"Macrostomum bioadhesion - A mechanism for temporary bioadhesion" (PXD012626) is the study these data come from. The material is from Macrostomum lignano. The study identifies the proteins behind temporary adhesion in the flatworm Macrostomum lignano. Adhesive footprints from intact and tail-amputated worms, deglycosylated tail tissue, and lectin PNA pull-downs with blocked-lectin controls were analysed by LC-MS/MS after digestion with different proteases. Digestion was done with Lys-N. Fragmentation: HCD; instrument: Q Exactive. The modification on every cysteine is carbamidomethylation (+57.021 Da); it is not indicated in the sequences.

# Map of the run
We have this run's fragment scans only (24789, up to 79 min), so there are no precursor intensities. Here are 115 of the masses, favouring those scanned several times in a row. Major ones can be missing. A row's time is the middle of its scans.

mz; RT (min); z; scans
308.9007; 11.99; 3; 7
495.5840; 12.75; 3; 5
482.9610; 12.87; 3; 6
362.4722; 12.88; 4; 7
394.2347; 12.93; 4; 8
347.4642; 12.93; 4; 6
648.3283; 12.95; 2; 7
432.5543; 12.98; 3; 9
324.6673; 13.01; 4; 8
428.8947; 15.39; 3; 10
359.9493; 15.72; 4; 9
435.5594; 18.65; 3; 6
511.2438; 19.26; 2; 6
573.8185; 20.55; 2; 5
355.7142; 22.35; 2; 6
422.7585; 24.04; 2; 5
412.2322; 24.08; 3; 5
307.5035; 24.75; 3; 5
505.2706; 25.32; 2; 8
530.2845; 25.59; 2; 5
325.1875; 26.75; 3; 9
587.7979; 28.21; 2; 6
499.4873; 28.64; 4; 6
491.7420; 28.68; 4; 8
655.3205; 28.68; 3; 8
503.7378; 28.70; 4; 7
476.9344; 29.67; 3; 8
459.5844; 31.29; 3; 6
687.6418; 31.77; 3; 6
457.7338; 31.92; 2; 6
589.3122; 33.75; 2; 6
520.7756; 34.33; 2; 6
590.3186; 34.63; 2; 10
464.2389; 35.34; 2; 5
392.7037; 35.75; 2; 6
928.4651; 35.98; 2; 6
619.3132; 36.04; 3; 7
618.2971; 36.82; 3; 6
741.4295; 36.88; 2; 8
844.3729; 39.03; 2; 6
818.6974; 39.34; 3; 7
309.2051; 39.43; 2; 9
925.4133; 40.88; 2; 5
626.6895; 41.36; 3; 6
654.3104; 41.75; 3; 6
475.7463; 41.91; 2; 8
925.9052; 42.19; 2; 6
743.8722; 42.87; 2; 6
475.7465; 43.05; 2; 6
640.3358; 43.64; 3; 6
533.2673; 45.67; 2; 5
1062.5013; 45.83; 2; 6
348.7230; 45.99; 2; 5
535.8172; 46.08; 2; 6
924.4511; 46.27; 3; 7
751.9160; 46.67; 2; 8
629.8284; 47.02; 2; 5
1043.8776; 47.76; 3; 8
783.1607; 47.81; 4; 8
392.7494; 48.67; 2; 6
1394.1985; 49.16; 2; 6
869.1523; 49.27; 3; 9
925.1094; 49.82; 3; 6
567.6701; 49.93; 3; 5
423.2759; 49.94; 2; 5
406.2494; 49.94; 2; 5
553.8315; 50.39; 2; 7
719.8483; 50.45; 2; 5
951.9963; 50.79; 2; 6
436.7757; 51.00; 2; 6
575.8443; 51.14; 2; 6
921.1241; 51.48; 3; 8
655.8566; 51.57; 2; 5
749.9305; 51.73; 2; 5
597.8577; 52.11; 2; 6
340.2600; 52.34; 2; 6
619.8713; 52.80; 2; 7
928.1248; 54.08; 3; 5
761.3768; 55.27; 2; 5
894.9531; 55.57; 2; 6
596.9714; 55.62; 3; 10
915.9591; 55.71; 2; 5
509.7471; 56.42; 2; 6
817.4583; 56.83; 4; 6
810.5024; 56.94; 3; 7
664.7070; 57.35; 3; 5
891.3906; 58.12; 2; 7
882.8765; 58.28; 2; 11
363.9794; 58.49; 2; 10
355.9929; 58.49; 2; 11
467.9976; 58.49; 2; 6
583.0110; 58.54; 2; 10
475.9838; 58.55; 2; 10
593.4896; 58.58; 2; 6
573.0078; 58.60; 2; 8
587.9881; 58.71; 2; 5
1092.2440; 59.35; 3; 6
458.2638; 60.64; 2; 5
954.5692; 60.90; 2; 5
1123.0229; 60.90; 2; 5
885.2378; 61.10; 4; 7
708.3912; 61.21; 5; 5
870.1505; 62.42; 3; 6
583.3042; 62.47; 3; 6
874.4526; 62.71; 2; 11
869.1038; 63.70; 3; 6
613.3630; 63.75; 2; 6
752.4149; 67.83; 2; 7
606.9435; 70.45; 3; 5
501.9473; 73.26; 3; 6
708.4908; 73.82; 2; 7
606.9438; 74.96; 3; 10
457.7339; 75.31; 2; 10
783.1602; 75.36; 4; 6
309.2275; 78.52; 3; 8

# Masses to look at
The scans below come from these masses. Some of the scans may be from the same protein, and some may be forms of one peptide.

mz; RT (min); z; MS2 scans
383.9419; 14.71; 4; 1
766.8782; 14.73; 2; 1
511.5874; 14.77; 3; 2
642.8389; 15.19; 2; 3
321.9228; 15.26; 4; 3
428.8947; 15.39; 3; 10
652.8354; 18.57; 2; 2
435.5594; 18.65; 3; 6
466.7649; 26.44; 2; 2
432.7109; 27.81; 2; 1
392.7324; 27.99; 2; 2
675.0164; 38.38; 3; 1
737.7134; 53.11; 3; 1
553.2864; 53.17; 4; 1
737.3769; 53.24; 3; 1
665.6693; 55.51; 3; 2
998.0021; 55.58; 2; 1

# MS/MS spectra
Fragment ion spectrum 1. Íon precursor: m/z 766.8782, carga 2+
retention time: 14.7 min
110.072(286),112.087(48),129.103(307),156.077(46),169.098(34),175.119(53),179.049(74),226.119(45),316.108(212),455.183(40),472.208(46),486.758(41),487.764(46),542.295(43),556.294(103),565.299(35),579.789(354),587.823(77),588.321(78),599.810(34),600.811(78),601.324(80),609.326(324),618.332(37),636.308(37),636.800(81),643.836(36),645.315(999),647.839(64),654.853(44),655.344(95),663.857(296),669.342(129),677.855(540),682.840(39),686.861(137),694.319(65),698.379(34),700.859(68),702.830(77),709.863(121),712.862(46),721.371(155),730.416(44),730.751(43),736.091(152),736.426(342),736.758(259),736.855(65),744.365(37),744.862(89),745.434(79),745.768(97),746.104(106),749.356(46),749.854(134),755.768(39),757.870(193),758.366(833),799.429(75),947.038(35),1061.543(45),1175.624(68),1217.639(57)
Likeliest peptide: KDCSSRTLIRHC [99%]
Annotated peaks: y10^2 at 645.32, precursor-17^2 at 758.37, b11^2 at 677.86, b10^2 at 609.33, imm H at 110.07, y2 at 316.11, precursor-18^2 at 757.87, b11-17^2 at 669.34, y9-18^2 at 556.29, y10-17^2 at 636.80, b10-17^2 at 600.81, y11^2 at 702.83, y6 at 799.43, y1 at 179.05, y11-17^2 at 694.32, b10 at 1217.64, imm R-17 at 112.09, y3 at 472.21, b2-18 at 226.12, b9 at 1061.54, y3-17 at 455.18, y10-18^2 at 636.31, y9^2 at 565.30, y5 at 698.38

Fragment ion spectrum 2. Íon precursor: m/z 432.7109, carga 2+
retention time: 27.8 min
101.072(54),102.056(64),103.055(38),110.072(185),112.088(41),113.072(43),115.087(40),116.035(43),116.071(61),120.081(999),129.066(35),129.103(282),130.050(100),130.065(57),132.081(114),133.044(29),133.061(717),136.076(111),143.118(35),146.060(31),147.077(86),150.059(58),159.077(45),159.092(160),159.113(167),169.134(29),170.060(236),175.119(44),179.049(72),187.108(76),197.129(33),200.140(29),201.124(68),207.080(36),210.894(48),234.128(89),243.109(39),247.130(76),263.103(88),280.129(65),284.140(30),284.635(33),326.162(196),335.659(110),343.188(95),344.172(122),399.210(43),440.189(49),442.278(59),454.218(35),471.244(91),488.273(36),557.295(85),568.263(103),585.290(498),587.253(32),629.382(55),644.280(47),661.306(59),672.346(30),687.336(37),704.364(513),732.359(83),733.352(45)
Likeliest peptide: WRAGNFN [98%]
Annotated peaks: imm F at 120.08, y1 at 133.06, a6 at 704.36, b5 at 585.29, b2-17 at 326.16, imm W at 159.09, b5-17 at 568.26, b2 at 343.19, b4 at 471.24, y2-17 at 263.10, a5 at 557.30, b6 at 732.36, y2 at 280.13, y6-17 at 661.31, int. AG-28 at 101.07, y1-17 at 116.04, int. RAGN at 399.21, imm R-17 at 112.09, int. AGN at 243.11, int. AG at 129.07, b4-17 at 454.22, b5-17^2 at 284.64

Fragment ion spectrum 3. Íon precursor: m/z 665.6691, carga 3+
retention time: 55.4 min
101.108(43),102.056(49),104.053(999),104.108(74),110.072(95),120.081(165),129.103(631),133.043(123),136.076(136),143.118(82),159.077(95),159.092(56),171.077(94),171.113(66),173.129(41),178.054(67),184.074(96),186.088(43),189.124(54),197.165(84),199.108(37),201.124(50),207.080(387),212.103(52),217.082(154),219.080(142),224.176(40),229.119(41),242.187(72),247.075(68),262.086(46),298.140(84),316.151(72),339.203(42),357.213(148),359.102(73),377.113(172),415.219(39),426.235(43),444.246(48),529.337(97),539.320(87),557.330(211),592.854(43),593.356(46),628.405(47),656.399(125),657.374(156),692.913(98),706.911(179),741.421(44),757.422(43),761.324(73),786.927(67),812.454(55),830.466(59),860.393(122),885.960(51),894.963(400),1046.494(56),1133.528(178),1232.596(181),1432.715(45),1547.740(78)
Likeliest peptide: KLDSIVSSVVREVCTDMG [99%]
Annotated peaks: imm M at 104.05, b16^2 at 894.96, y2 at 207.08, b5 at 557.33, b13^2 at 706.91, int. CTD at 377.11, b12^2 at 657.37, int. TD at 217.08, b3 at 357.21, int. DM-28 at 219.08, b6 at 656.40, imm C(cam) at 133.04, a5 at 529.34, b5-18 at 539.32, int. LDS-18 at 298.14, int. CTD-18 at 359.10, b2 at 242.19, int. LDS at 316.15, int. DM at 247.08, b14^2 at 786.93, b8 at 830.47, b8-18 at 812.45, b16-18^2 at 885.96, int. SI at 201.12, imm E at 102.06, b4 at 444.25, a6 at 628.41, int. CT at 262.09, b11^2 isotope at 593.36, b4-18 at 426.24, b11^2 at 592.85, a1 at 101.11, b3-18 at 339.20, int. SI-28 at 173.13, int. LD at 229.12, b2-18 at 224.18, int. DSIV at 415.22

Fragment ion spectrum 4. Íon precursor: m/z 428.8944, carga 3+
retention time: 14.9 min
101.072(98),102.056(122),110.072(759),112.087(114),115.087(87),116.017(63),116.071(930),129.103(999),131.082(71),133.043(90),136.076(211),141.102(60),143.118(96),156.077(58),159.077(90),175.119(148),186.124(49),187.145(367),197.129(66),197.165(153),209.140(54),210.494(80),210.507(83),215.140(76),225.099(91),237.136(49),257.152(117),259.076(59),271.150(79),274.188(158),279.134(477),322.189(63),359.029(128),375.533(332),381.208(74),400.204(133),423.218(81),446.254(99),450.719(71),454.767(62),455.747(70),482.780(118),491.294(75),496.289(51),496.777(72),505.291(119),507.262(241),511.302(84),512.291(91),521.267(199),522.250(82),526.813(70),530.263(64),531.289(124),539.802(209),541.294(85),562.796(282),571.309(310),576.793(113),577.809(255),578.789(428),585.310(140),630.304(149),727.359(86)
Likeliest peptide: KIRCPPRTCP [99%]
Annotated peaks: y1 at 116.07, y9^2 at 578.79, y5 at 630.30, b9^2 at 585.31, b8^2 at 505.29, imm R-17 at 112.09, b9-17^2 at 576.79, b7-17^2 at 446.25, imm C(cam) at 133.04, y6 at 727.36, b4-17 at 541.29, y8^2 at 522.25, precursor-17^3 at 423.22, b4-17^2 at 271.15, b8-17^2 at 496.78, b7^2 at 454.77, b8-18^2 at 496.29

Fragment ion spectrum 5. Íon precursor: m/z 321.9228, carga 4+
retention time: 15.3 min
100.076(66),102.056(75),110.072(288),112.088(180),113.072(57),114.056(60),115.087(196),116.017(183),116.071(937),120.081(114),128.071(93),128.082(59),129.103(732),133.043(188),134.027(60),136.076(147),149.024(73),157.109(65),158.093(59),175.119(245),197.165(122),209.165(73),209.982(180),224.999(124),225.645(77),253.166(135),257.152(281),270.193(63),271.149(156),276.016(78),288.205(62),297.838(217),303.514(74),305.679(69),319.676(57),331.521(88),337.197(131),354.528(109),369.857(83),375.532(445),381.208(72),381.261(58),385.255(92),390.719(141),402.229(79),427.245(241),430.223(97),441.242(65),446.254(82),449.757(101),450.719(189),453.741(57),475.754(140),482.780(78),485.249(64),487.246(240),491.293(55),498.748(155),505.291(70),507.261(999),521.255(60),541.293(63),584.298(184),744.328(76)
Likeliest peptide: IRCPPRTCPK [55%]; or KIRCPPRTCP [25%]; or something else [20%]
More than one sequence is compatible with the scan.
Annotated peaks for the leading candidate: y1-18 at 129.10, imm C(cam) at 133.04, imm R-17 at 112.09, b6^2 at 390.72, b2-17 at 253.17, b3 at 430.22, a3 at 402.23, b7^2 at 441.24, b2 at 270.19, b8^2 at 521.26

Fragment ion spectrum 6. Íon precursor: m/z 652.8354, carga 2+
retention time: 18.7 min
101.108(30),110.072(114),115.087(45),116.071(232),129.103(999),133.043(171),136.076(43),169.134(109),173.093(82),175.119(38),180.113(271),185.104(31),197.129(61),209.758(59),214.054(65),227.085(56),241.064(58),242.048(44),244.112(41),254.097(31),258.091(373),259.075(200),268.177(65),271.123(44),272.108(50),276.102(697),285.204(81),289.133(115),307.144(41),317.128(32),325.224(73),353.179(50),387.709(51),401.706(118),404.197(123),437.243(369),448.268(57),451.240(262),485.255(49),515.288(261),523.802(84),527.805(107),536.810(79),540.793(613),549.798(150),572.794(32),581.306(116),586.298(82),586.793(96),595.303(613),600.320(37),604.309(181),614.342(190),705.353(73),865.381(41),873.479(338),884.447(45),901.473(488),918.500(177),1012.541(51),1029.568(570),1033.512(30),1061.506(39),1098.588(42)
Likeliest peptide: KRYPCPVKCP [99%]
Annotated peaks: y2 at 276.10, b9^2 at 595.30, b8 at 1029.57, b7 at 901.47, y2-18 at 258.09, a7 at 873.48, b7^2 at 451.24, b8^2 at 515.29, y1 at 116.07, imm C(cam) at 133.04, y3 at 404.20, b6^2 at 401.71, int. KC at 289.13, int. PV-28 at 169.13, b9-17^2 at 586.79, b9-18^2 at 586.30, b2 at 285.20, b5 at 705.35, int. PVK at 325.22, b2-17 at 268.18, int. PV at 197.13, b3 at 448.27, b8-17 at 1012.54, b5^2 at 353.18, y4-18 at 485.26, b7-17 at 884.45, imm Y at 136.08, y5 at 600.32, a1 at 101.11

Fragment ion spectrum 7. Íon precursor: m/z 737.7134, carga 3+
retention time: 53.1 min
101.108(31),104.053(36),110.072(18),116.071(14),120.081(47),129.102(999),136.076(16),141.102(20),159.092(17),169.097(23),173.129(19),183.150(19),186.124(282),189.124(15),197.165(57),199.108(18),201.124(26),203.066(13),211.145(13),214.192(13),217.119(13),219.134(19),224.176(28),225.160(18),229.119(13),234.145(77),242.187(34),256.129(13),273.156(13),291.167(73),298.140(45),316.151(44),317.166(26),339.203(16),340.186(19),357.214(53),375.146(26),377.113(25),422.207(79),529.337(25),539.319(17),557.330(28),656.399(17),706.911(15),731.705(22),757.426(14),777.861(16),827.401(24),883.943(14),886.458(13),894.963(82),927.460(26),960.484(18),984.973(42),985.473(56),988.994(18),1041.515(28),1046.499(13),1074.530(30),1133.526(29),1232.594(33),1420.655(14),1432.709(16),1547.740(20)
Likeliest peptide: KLDSIVSSVVREVCTDMGKS at M+1 [99%]
Annotated peaks: b16^2 at 894.96, y4 at 422.21, y2 at 234.15, y3 at 291.17, y18^2 isotope at 985.47, b3 at 357.21, int. LDS-18 at 298.14, int. LDS at 316.15, y18^2 at 984.97, imm M at 104.05, b2 at 242.19, a1 at 101.11, y19^2 at 1041.52, b2-18 at 224.18, b5 at 557.33, int. MGK at 317.17, y17^2 at 927.46, int. CTD at 377.11, a5 at 529.34, y15^2 at 827.40, precursor-17^3 at 731.71, b3-17 at 340.19, b2-17 at 225.16, b18^2 at 988.99, b17^2 at 960.48, b6 at 656.40, b5-18 at 539.32, b3-18 at 339.20, y14^2 at 777.86, b13^2 at 706.91, y16^2 at 883.94, y3-18 at 273.16, y2-17 at 217.12, a2 at 214.19

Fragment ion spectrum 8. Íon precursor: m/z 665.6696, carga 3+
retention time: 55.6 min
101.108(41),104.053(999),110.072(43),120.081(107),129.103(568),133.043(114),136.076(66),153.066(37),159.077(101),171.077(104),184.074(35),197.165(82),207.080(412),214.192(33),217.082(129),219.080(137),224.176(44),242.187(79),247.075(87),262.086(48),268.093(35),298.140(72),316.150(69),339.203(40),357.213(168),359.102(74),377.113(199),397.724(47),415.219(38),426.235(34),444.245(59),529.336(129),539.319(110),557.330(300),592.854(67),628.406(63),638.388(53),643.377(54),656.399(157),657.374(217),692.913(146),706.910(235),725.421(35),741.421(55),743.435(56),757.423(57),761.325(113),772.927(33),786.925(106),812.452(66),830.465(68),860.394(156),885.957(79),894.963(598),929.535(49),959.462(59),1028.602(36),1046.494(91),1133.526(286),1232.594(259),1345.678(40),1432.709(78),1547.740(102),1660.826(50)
The same precursor as scan 3 and at about the same time. The peaks in common include scan 3's b6, b8, b11^2, b12^2, b13^2, b14^2, b16^2 and y2.
Likeliest peptide: KLDSIVSSVVREVCTDMG [99%]
Annotated peaks: imm M at 104.05, b16^2 at 894.96, y2 at 207.08, b5 at 557.33, b13^2 at 706.91, b12^2 at 657.37, int. CTD at 377.11, b3 at 357.21, b6 at 656.40, int. DM-28 at 219.08, int. TD at 217.08, a5 at 529.34, imm C(cam) at 133.04, b5-18 at 539.32, b14^2 at 786.93, int. DM at 247.08, b2 at 242.19, b16-18^2 at 885.96, int. CTD-18 at 359.10, int. LDS-18 at 298.14, int. LDS at 316.15, b8 at 830.47, b11^2 at 592.85, b8-18 at 812.45, a6 at 628.41, b4 at 444.25, b7 at 743.44, b6-18 at 638.39, b9 at 929.54, int. CT at 262.09, b2-18 at 224.18, a1 at 101.11, b3-18 at 339.20, int. DSIV at 415.22, b10 at 1028.60, b7-18 at 725.42, b4-18 at 426.24, a2 at 214.19

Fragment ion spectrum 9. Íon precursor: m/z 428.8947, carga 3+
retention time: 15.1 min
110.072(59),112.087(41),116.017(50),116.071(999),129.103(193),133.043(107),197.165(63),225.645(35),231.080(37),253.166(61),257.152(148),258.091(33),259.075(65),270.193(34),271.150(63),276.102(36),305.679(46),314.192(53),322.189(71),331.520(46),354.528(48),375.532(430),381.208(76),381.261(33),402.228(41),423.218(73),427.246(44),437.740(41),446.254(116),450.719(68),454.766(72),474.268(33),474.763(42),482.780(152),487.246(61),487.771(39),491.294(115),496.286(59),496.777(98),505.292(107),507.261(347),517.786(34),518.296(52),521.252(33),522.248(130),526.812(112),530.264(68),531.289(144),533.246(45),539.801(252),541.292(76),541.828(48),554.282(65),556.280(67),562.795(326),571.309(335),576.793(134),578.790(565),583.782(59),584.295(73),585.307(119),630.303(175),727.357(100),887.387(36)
Same precursor as scan 4 and at about the same time. The peaks in common include that scan's b7^2, b8^2, b9^2, y1, y5, y6, y8^2 and y9^2.
Likeliest peptide: KIRCPPRTCP [99%]
Annotated peaks: y1 at 116.07, y9^2 at 578.79, y5 at 630.30, b9-17^2 at 576.79, y8^2 at 522.25, b9^2 at 585.31, b7-17^2 at 446.25, imm C(cam) at 133.04, b8^2 at 505.29, y6 at 727.36, b8-17^2 at 496.78, b4-17 at 541.29, precursor-17^3 at 423.22, b7^2 at 454.77, b4-17^2 at 271.15, b8-18^2 at 496.29, y4 at 533.25, imm R-17 at 112.09, y2 at 276.10, y7 at 887.39, int. IR at 270.19, b3-17 at 381.26, y2-18 at 258.09

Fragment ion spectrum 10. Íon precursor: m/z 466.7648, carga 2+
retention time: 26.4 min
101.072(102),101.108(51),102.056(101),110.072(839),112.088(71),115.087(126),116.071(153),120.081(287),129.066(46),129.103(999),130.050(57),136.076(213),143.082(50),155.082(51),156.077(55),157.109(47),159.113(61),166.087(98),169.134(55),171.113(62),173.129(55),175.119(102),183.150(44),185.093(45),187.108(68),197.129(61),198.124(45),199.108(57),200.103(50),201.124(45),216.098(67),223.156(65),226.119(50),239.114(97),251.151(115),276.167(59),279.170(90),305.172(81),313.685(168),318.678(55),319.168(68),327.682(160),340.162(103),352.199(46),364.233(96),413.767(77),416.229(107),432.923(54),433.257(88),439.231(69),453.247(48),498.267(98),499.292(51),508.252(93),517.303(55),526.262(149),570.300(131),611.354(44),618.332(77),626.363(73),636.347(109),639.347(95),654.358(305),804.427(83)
Likeliest peptide: KSVTTHIF [99%]
Annotated peaks: imm H at 110.07, b6 at 654.36, imm F at 120.08, b6^2 at 327.68, b6-18 at 636.35, y3 at 416.23, int. TTH at 340.16, y1 at 166.09, y2 at 279.17, y7 at 804.43, y5 at 618.33, a6 at 626.36, int. VTTH at 439.23, b6-17^2 at 319.17, b2-17 at 199.11, b6-18^2 at 318.68, b5 at 517.30, b5-18 at 499.29, a1 at 101.11, int. TTHI at 453.25, int. THI at 352.20, b2-18 at 198.12

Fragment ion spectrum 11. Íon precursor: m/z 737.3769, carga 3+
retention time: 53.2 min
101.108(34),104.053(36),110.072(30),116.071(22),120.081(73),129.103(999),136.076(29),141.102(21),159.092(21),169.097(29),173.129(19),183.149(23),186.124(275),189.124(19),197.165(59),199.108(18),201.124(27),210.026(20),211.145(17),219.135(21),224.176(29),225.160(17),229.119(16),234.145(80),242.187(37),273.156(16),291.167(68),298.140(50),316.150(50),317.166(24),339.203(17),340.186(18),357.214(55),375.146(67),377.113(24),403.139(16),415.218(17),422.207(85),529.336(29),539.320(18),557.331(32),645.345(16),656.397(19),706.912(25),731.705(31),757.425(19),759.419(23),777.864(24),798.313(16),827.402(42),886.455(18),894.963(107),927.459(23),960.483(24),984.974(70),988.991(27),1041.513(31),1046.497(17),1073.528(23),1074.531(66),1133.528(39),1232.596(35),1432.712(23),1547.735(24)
Against scan 8, this peptide measures about 215.12 Da heavier. Recurring here: that scan's b2, b3, b5, b6, b13^2 and b16^2. Shifted by that mass: that scan's y2 to 422.21 (y4 here).
Likeliest peptide: KLDSIVSSVVREVCTDMGKS [90%]
Annotated peaks: b16^2 at 894.96, y4 at 422.21, y2 at 234.15, y18^2 at 984.97, y3 at 291.17, b3 at 357.21, int. LDS at 316.15, int. LDS-18 at 298.14, y15^2 at 827.40, b2 at 242.19, imm M at 104.05, a1 at 101.11, b5 at 557.33, y19^2 at 1041.51, precursor-17^3 at 731.71, b2-18 at 224.18, a5 at 529.34, b18^2 at 988.99, b13^2 at 706.91, b17^2 at 960.48, y14^2 at 777.86, int. MGK at 317.17, int. CTD at 377.11, y17^2 at 927.46, b6 at 656.40, b16-17^2 at 886.46, b5-18 at 539.32, b3-17 at 340.19, int. DSIV at 415.22, b3-18 at 339.20, b2-17 at 225.16, y3-18 at 273.16, y7 at 798.31

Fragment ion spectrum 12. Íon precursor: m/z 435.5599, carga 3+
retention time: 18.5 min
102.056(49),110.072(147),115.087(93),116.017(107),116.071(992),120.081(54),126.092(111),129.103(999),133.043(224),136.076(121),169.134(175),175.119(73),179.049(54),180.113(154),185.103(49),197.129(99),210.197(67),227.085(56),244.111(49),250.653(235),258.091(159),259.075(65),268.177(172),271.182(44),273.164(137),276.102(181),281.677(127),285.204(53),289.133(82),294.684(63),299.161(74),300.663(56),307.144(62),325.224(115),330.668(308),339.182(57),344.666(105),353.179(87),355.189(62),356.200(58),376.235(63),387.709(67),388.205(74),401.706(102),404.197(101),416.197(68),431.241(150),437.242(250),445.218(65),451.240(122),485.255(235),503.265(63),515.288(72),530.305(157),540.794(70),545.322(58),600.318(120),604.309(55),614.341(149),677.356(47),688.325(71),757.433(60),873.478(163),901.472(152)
The same neutral mass as scan 6, at another charge and at about the same time. Recurring here: that scan's b6^2, b7, b7^2, b8^2, y1, y2, y3 and y5.
Likeliest peptide: KRYPCPVKCP [99%]
Annotated peaks: y1 at 116.07, y4-18 at 485.26, imm C(cam) at 133.04, y2 at 276.10, b2-17 at 268.18, a7 at 873.48, y2-18 at 258.09, b7 at 901.47, b3-17 at 431.24, b4^2 at 273.16, b7^2 at 451.24, imm Y at 136.08, y5 at 600.32, int. PVK at 325.22, b5-17^2 at 344.67, b6^2 at 401.71, y3 at 404.20, b5^2 at 353.18, int. VKC at 388.21, b8^2 at 515.29, b5-17 at 688.33, y4 at 503.27, b4 at 545.32, y5^2 at 300.66, b2 at 285.20

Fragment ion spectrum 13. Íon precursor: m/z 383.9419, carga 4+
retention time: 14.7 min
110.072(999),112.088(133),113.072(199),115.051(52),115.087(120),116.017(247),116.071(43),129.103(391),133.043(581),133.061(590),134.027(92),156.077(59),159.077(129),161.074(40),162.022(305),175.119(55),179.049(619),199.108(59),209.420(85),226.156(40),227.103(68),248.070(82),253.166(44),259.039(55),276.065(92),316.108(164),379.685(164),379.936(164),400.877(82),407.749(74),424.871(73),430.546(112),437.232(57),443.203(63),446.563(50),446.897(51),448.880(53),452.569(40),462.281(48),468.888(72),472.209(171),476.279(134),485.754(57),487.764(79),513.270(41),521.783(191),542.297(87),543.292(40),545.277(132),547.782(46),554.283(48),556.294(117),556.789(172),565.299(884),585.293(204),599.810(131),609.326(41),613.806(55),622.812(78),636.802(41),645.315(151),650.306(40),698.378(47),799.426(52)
The same neutral mass as scan 1, in a different charge state and at about the same time. Recurring here: scan 1's b10^2, y1, y2, y3, y5, y6, y9^2 and y10^2.
Likeliest peptide: KDCSSRTLIRHC [99%]
Annotated peaks: imm H at 110.07, y9^2 at 565.30, y1 at 179.05, imm C(cam) at 133.04, y4 at 585.29, y8^2 at 521.78, y9-17^2 at 556.79, y3 at 472.21, y2 at 316.11, precursor-17^4 at 379.69, precursor-17^4 isotope at 379.94, y10^2 at 645.32, imm R-17 at 112.09, y9-18^2 at 556.29, y10^3 at 430.55, int. DC at 276.07, int. CS at 248.07, y11^3 at 468.89, b2-17 at 227.10, y6 at 799.43, y5 at 698.38, b10^2 at 609.33, y10-17^2 at 636.80, y8-17^2 at 513.27

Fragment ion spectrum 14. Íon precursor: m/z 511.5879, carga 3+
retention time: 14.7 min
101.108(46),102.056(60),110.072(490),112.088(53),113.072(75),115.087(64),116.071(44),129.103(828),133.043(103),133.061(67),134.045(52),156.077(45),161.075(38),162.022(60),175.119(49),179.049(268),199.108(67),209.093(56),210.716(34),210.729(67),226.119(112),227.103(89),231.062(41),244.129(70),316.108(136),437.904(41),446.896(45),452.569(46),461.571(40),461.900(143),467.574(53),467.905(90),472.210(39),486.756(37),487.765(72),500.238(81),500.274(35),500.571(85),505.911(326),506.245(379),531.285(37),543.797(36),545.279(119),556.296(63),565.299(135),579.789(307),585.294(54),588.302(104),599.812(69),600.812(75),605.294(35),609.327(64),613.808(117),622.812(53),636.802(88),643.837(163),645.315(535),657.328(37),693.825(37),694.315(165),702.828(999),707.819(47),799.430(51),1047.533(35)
Same neutral mass as scan 1, at another charge and at about the same time. Recurring here: that scan's b10^2, y1, y2, y3, y6, y9^2, y10^2 and y11^2.
Likeliest peptide: KDCSSRTLIRHC [99%]
Annotated peaks: y11^2 at 702.83, y10^2 at 645.32, imm H at 110.07, precursor-17^3 isotope at 506.25, precursor-17^3 at 505.91, y1 at 179.05, y11-17^2 at 694.32, y2 at 316.11, y9^2 at 565.30, b2-18 at 226.12, imm C(cam) at 133.04, b2-17 at 227.10, y10-17^2 at 636.80, b10-17^2 at 600.81, b2 at 244.13, b10^2 at 609.33, y9-18^2 at 556.30, y4 at 585.29, imm R-17 at 112.09, y6 at 799.43, a1 at 101.11, y3 at 472.21, y11-18^2 at 693.83

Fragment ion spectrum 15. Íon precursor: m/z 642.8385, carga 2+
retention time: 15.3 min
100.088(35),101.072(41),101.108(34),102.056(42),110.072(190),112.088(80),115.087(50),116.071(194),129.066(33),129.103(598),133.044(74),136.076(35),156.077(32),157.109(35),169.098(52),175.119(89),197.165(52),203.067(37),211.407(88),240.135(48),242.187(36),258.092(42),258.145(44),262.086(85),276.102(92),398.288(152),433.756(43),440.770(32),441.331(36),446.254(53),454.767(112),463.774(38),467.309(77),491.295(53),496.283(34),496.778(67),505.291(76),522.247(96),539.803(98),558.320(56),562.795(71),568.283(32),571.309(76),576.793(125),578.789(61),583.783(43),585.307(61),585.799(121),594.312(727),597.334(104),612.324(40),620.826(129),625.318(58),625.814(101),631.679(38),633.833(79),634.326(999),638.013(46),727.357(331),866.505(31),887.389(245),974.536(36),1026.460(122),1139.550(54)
Same neutral mass as scan 9, at another charge and at about the same time. Recurring here: scan 9's b8^2, b9^2, y1, y2, y6, y7, y8^2 and y9^2.
Likeliest peptide: KIRCPPRTCP [99%]
Annotated peaks: precursor-17^2 at 634.33, y6 at 727.36, y7 at 887.39, y1 at 116.07, b3 at 398.29, b9-17^2 at 576.79, y8-17 at 1026.46, b7^2 at 454.77, y8^2 at 522.25, y2 at 276.10, int. TC at 262.09, imm R-17 at 112.09, precursor-18^2 at 633.83, b8^2 at 505.29, imm C(cam) at 133.04, b8-17^2 at 496.78, y9^2 at 578.79, b9^2 at 585.31, b4 at 558.32, y9-17 at 1139.55, b7-17^2 at 446.25, y2-18 at 258.09, b2 at 242.19, b8-18^2 at 496.28, a1 at 101.11

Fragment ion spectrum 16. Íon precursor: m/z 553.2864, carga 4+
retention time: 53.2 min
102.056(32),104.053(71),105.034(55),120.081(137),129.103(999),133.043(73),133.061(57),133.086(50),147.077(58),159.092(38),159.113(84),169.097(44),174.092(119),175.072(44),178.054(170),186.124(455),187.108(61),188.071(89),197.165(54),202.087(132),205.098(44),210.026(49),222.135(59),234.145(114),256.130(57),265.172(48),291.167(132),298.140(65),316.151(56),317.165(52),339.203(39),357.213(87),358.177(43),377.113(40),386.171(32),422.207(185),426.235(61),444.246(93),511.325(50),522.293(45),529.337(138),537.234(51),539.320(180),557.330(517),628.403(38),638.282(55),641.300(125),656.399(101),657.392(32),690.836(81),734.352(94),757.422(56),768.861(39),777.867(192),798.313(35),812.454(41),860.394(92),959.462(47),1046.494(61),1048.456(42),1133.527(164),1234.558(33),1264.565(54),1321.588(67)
Same neutral mass as scan 11, in a different charge state and at about the same time. Recurring here: scan 11's b3, b5, b6, y2, y3, y4, y7 and y14^2.
Likeliest peptide: KLDSIVSSVVREVCTDMGKS [99%]
Annotated peaks: b5 at 557.33, y14^2 at 777.87, y4 at 422.21, b5-18 at 539.32, a5 at 529.34, y3 at 291.17, y11^2 at 641.30, y2 at 234.15, b6 at 656.40, y13^2 at 734.35, b4 at 444.25, b3 at 357.21, y12^2 at 690.84, imm C(cam) at 133.04, imm M at 104.05, int. LDS-18 at 298.14, b4-18 at 426.24, int. LDS at 316.15, y6 at 638.28, y11-17 at 1264.57, int. MGK at 317.17, y5 at 537.23, b8-18 at 812.45, int. CTD at 377.11, b3-18 at 339.20, y14-18^2 at 768.86, a6 at 628.40, y7 at 798.31, imm E at 102.06

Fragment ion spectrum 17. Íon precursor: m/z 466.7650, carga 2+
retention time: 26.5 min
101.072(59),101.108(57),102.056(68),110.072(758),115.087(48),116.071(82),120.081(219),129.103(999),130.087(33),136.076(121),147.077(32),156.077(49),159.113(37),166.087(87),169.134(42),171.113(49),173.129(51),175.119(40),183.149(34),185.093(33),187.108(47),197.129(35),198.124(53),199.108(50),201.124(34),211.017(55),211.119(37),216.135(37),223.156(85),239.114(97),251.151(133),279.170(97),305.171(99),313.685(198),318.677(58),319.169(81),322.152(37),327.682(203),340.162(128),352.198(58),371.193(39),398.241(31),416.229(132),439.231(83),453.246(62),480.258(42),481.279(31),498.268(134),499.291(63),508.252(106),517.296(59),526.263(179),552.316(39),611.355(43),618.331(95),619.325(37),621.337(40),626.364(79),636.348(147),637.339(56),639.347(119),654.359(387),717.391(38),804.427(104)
The same precursor as scan 10 and at about the same time. Shared peaks include that scan's b5, b6, b6^2, y1, y2, y3, y5 and y7.
Likeliest peptide: KSVTTHIF [99%]
Annotated peaks: imm H at 110.07, b6 at 654.36, imm F at 120.08, b6^2 at 327.68, b6-18 at 636.35, int. HI at 251.15, y3 at 416.23, int. TTH at 340.16, y7 at 804.43, int. TH at 239.11, y2 at 279.17, y5 at 618.33, y1 at 166.09, int. HI-28 at 223.16, int. VTTH at 439.23, b6-17^2 at 319.17, a6 at 626.36, b5-18 at 499.29, int. TTHI at 453.25, b5 at 517.30, b6-18^2 at 318.68, int. THI at 352.20, a1 at 101.11, b2-18 at 198.12, int. VT-28 at 173.13, b2-17 at 199.11, int. SV at 187.11, y6 at 717.39, b2 at 216.14, int. TTH-18 at 322.15, int. TH-28 at 211.12, int. SV-28 at 159.11, int. VT at 201.12, b4-18 at 398.24

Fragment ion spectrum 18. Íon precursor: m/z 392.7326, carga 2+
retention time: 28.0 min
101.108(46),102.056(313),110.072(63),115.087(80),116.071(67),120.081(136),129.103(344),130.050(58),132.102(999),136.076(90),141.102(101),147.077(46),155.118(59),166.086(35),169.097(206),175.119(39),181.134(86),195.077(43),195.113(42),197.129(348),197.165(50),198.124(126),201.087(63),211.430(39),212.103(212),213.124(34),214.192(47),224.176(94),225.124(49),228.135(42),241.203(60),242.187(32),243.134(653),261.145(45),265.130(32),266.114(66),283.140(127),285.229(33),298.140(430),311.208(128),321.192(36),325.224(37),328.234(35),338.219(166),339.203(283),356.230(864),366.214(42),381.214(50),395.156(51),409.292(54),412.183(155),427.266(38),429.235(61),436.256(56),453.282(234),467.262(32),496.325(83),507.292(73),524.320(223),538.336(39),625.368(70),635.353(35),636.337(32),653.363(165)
Likeliest peptide: KINPAEL [99%]
Annotated peaks: y1 at 132.10, b3 at 356.23, y2-18 at 243.13, int. PAE at 298.14, imm E at 102.06, b3-17 at 339.20, b4 at 453.28, b5 at 524.32, int. NP at 212.10, int. PA at 169.10, b3-18 at 338.22, b6 at 653.36, int. NPAE at 412.18, int. NPA at 283.14, int. PA-28 at 141.10, b2-18 at 224.18, a5 at 496.33, b5-17 at 507.29, a6 at 625.37, int. AE at 201.09, y4 at 429.24, b4-17 at 436.26, a2 at 214.19, a1 at 101.11, y2 at 261.15, int. IN at 228.14, b6-18 at 635.35, a3 at 328.23, b2 at 242.19, b6-17 at 636.34

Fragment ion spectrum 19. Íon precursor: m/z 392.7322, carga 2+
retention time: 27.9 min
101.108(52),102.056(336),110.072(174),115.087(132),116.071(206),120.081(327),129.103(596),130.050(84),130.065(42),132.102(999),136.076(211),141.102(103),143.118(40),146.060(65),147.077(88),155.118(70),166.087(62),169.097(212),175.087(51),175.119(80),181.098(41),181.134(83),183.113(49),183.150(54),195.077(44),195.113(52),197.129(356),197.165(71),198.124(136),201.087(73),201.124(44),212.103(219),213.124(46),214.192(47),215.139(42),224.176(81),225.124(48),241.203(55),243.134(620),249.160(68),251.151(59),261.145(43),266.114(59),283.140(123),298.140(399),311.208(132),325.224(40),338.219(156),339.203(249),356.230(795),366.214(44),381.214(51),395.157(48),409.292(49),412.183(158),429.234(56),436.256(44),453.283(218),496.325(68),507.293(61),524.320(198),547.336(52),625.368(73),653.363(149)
Same precursor as scan 18 and at about the same time. Recurring here: that scan's b3, b4, b5, b6, y1, y2 and y4.
Likeliest peptide: KINPAEL [99%]
Annotated peaks: y1 at 132.10, b3 at 356.23, y2-18 at 243.13, int. PAE at 298.14, imm E at 102.06, b3-17 at 339.20, b4 at 453.28, b5 at 524.32, int. NPAE at 412.18, b3-18 at 338.22, b6 at 653.36, int. NPA at 283.14, b2-18 at 224.18, a6 at 625.37, a5 at 496.33, b5-17 at 507.29, y4 at 429.23, a1 at 101.11, a2 at 214.19, b4-17 at 436.26, y2 at 261.15

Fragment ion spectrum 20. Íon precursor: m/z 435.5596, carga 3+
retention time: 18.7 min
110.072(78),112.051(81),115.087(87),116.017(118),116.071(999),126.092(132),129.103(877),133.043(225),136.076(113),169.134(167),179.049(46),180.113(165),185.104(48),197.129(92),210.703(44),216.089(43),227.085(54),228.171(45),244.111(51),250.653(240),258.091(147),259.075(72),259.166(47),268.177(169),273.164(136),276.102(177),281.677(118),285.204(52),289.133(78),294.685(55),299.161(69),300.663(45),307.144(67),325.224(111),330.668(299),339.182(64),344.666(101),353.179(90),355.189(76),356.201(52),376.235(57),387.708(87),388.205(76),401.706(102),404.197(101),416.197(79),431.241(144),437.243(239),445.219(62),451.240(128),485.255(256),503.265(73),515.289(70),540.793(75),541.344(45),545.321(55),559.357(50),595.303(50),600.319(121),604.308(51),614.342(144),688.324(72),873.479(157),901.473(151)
Same neutral mass as scan 6, in a different charge state and at about the same time. Shared peaks include that scan's b7, b7^2, b8^2, b9^2, y1, y2, y3 and y5.
Likeliest peptide: KRYPCPVKCP [99%]
Annotated peaks: y1 at 116.07, y4-18 at 485.26, imm C(cam) at 133.04, y2 at 276.10, b2-17 at 268.18, a7 at 873.48, b7 at 901.47, y2-18 at 258.09, b3-17 at 431.24, b4^2 at 273.16, b7^2 at 451.24, y5 at 600.32, imm Y at 136.08, int. PVK at 325.22, b6^2 at 401.71, y3 at 404.20, b5-17^2 at 344.67, b5^2 at 353.18, int. VKC at 388.21, y4 at 503.27, b5-17 at 688.32, b8^2 at 515.29, b4 at 545.32, b2 at 285.20, b9^2 at 595.30, y5^2 at 300.66

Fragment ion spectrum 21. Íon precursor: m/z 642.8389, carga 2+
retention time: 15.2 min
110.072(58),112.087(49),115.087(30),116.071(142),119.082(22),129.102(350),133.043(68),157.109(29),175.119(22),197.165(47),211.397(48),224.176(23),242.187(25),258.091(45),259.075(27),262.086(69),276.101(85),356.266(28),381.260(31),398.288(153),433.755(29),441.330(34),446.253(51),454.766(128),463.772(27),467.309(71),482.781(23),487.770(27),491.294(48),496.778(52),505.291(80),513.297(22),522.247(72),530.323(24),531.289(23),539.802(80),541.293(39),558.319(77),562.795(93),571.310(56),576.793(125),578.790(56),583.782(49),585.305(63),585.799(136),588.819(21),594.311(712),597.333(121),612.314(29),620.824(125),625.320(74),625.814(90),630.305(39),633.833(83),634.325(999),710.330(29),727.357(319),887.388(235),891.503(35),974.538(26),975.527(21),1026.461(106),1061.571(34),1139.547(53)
Same precursor as scan 15 and at about the same time. The peaks in common include that scan's b8^2, b9^2, y1, y2, y6, y7, y8^2 and y9^2.
Likeliest peptide: KIRCPPRTCP [99%]
Annotated peaks: precursor-17^2 at 634.33, y6 at 727.36, y7 at 887.39, b3 at 398.29, y1 at 116.07, b7^2 at 454.77, b9-17^2 at 576.79, y8-17 at 1026.46, y2 at 276.10, precursor-18^2 at 633.83, b8^2 at 505.29, b4 at 558.32, y8^2 at 522.25, int. TC at 262.09, imm C(cam) at 133.04, b9^2 at 585.31, y9^2 at 578.79, y9-17 at 1139.55, b8-17^2 at 496.78, b7-17^2 at 446.25, imm R-17 at 112.09, y2-18 at 258.09, y5 at 630.31, b4-17 at 541.29, b7-17 at 891.50, b3-17 at 381.26, y6-17 at 710.33, b2 at 242.19, a4 at 530.32, b2-18 at 224.18

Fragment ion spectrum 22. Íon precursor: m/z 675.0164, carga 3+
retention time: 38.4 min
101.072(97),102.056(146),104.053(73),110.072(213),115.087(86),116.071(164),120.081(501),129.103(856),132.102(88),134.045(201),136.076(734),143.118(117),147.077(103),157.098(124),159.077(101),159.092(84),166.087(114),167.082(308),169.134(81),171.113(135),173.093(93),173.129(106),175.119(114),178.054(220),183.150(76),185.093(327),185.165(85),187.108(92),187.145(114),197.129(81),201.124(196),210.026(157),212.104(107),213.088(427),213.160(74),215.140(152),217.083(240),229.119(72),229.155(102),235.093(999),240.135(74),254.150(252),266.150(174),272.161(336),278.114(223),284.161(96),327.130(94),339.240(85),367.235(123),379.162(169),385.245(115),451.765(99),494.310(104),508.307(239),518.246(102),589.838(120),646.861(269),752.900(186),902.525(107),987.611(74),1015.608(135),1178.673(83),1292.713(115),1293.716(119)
Likeliest peptide: KGARFVSVGIYNPDPSVTD at M+1 [90%]
Annotated peaks: y2 at 235.09, imm Y at 136.08, imm F at 120.08, b12^2 at 646.86, y2-18 at 217.08, b10^2 at 508.31, y1 at 134.05, b14^2 at 752.90, int. PSV-18 at 266.15, b10 at 1015.61, b11^2 at 589.84, b12 isotope at 1293.72, b12 at 1292.71, b9 at 902.53, y5 at 518.25, b9^2 at 451.77, int. PSV at 284.16, int. NPD at 327.13, b11 at 1178.67, b3-17 at 240.14, a10 at 987.61

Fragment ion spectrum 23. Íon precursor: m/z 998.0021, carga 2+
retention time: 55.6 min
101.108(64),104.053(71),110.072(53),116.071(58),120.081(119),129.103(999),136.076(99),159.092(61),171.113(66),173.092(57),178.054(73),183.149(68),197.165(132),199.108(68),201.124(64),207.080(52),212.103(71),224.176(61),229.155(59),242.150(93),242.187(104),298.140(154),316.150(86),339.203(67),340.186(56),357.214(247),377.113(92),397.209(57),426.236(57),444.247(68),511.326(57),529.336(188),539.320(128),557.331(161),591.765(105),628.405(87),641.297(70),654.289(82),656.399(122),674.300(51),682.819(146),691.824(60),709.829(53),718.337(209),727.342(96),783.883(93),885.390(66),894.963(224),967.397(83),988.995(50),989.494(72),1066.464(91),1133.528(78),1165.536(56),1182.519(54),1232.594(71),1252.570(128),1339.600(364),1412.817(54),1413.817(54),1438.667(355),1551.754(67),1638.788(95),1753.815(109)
Same neutral mass as scan 8, at another charge and at about the same time. Shared peaks include scan 8's b2, b3, b4, b5, b6, b16^2 and y2.
Likeliest peptide: KLDSIVSSVVREVCTDMG [99%]
Annotated peaks: y12 at 1339.60, y13 at 1438.67, b3 at 357.21, b16^2 at 894.96, a5 at 529.34, b5 at 557.33, int. LDS-18 at 298.14, b5-18 at 539.32, y11 at 1252.57, b6 at 656.40, y16 at 1753.82, b2 at 242.19, y15 at 1638.79, int. CTD at 377.11, y9 at 1066.46, a6 at 628.41, int. LDS at 316.15, y8 at 967.40, precursor-17^2 at 989.49, imm M at 104.05, b4 at 444.25, b3-18 at 339.20, y14 at 1551.75, a1 at 101.11, int. SI at 201.12, b2-18 at 224.18, b4-18 at 426.24, b3-17 at 340.19, y10 at 1165.54, b13 isotope at 1413.82, b13 at 1412.82, y2 at 207.08, precursor-18^2 at 989.00

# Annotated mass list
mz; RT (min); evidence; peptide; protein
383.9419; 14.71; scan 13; KDCSSRTLIRHC; VWFA domain-containing protein (A0A1I8JFZ9)
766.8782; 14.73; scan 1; KDCSSRTLIRHC; VWFA domain-containing protein (A0A1I8JFZ9)
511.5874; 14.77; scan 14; KDCSSRTLIRHC; VWFA domain-containing protein (A0A1I8JFZ9)
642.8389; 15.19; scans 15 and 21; KIRCPPRTCP; VWFA domain-containing protein (A0A1I8JFZ9)
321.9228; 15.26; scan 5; IRCPPRTCPK (uncertain); -
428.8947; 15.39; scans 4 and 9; KIRCPPRTCP; VWFA domain-containing protein (A0A1I8JFZ9)
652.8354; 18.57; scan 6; KRYPCPVKCP; VWFA domain-containing protein (A0A1I8JFZ9)
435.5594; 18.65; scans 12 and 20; KRYPCPVKCP; VWFA domain-containing protein (A0A1I8JFZ9)
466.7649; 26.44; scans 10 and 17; KSVTTHIF; VWFA domain-containing protein (A0A1I8JFZ9)
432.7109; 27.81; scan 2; WRAGNFN; VWFA domain-containing protein (A0A1I8JFZ9)
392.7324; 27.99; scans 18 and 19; KINPAEL; VWFA domain-containing protein (A0A1I8JFZ9)
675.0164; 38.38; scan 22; KGARFVSVGIYNPDPSVTD at M+1; VWFA domain-containing protein (A0A1I8JFZ9)
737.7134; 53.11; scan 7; KLDSIVSSVVREVCTDMGKS at M+1; VWFA domain-containing protein (A0A1I8JFZ9)
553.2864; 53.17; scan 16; KLDSIVSSVVREVCTDMGKS; VWFA domain-containing protein (A0A1I8JFZ9)
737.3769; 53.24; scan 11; KLDSIVSSVVREVCTDMGKS; VWFA domain-containing protein (A0A1I8JFZ9)
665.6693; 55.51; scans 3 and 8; KLDSIVSSVVREVCTDMG; VWFA domain-containing protein (A0A1I8JFZ9)
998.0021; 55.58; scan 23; KLDSIVSSVVREVCTDMG; VWFA domain-containing protein (A0A1I8JFZ9)

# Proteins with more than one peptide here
- Scans 1, 2, 3, 4, 6, 7, 8, 9, 10, 11, 12, 13, 14, 15, 16, 17, 18, 19, 20, 21, 22 and 23: 9 peptides of VWFA domain-containing protein (A0A1I8JFZ9). These scans cover residues 679-704, 714-740, 768-779, 810-819, 834-841 and 911-920 of its 5061 residues.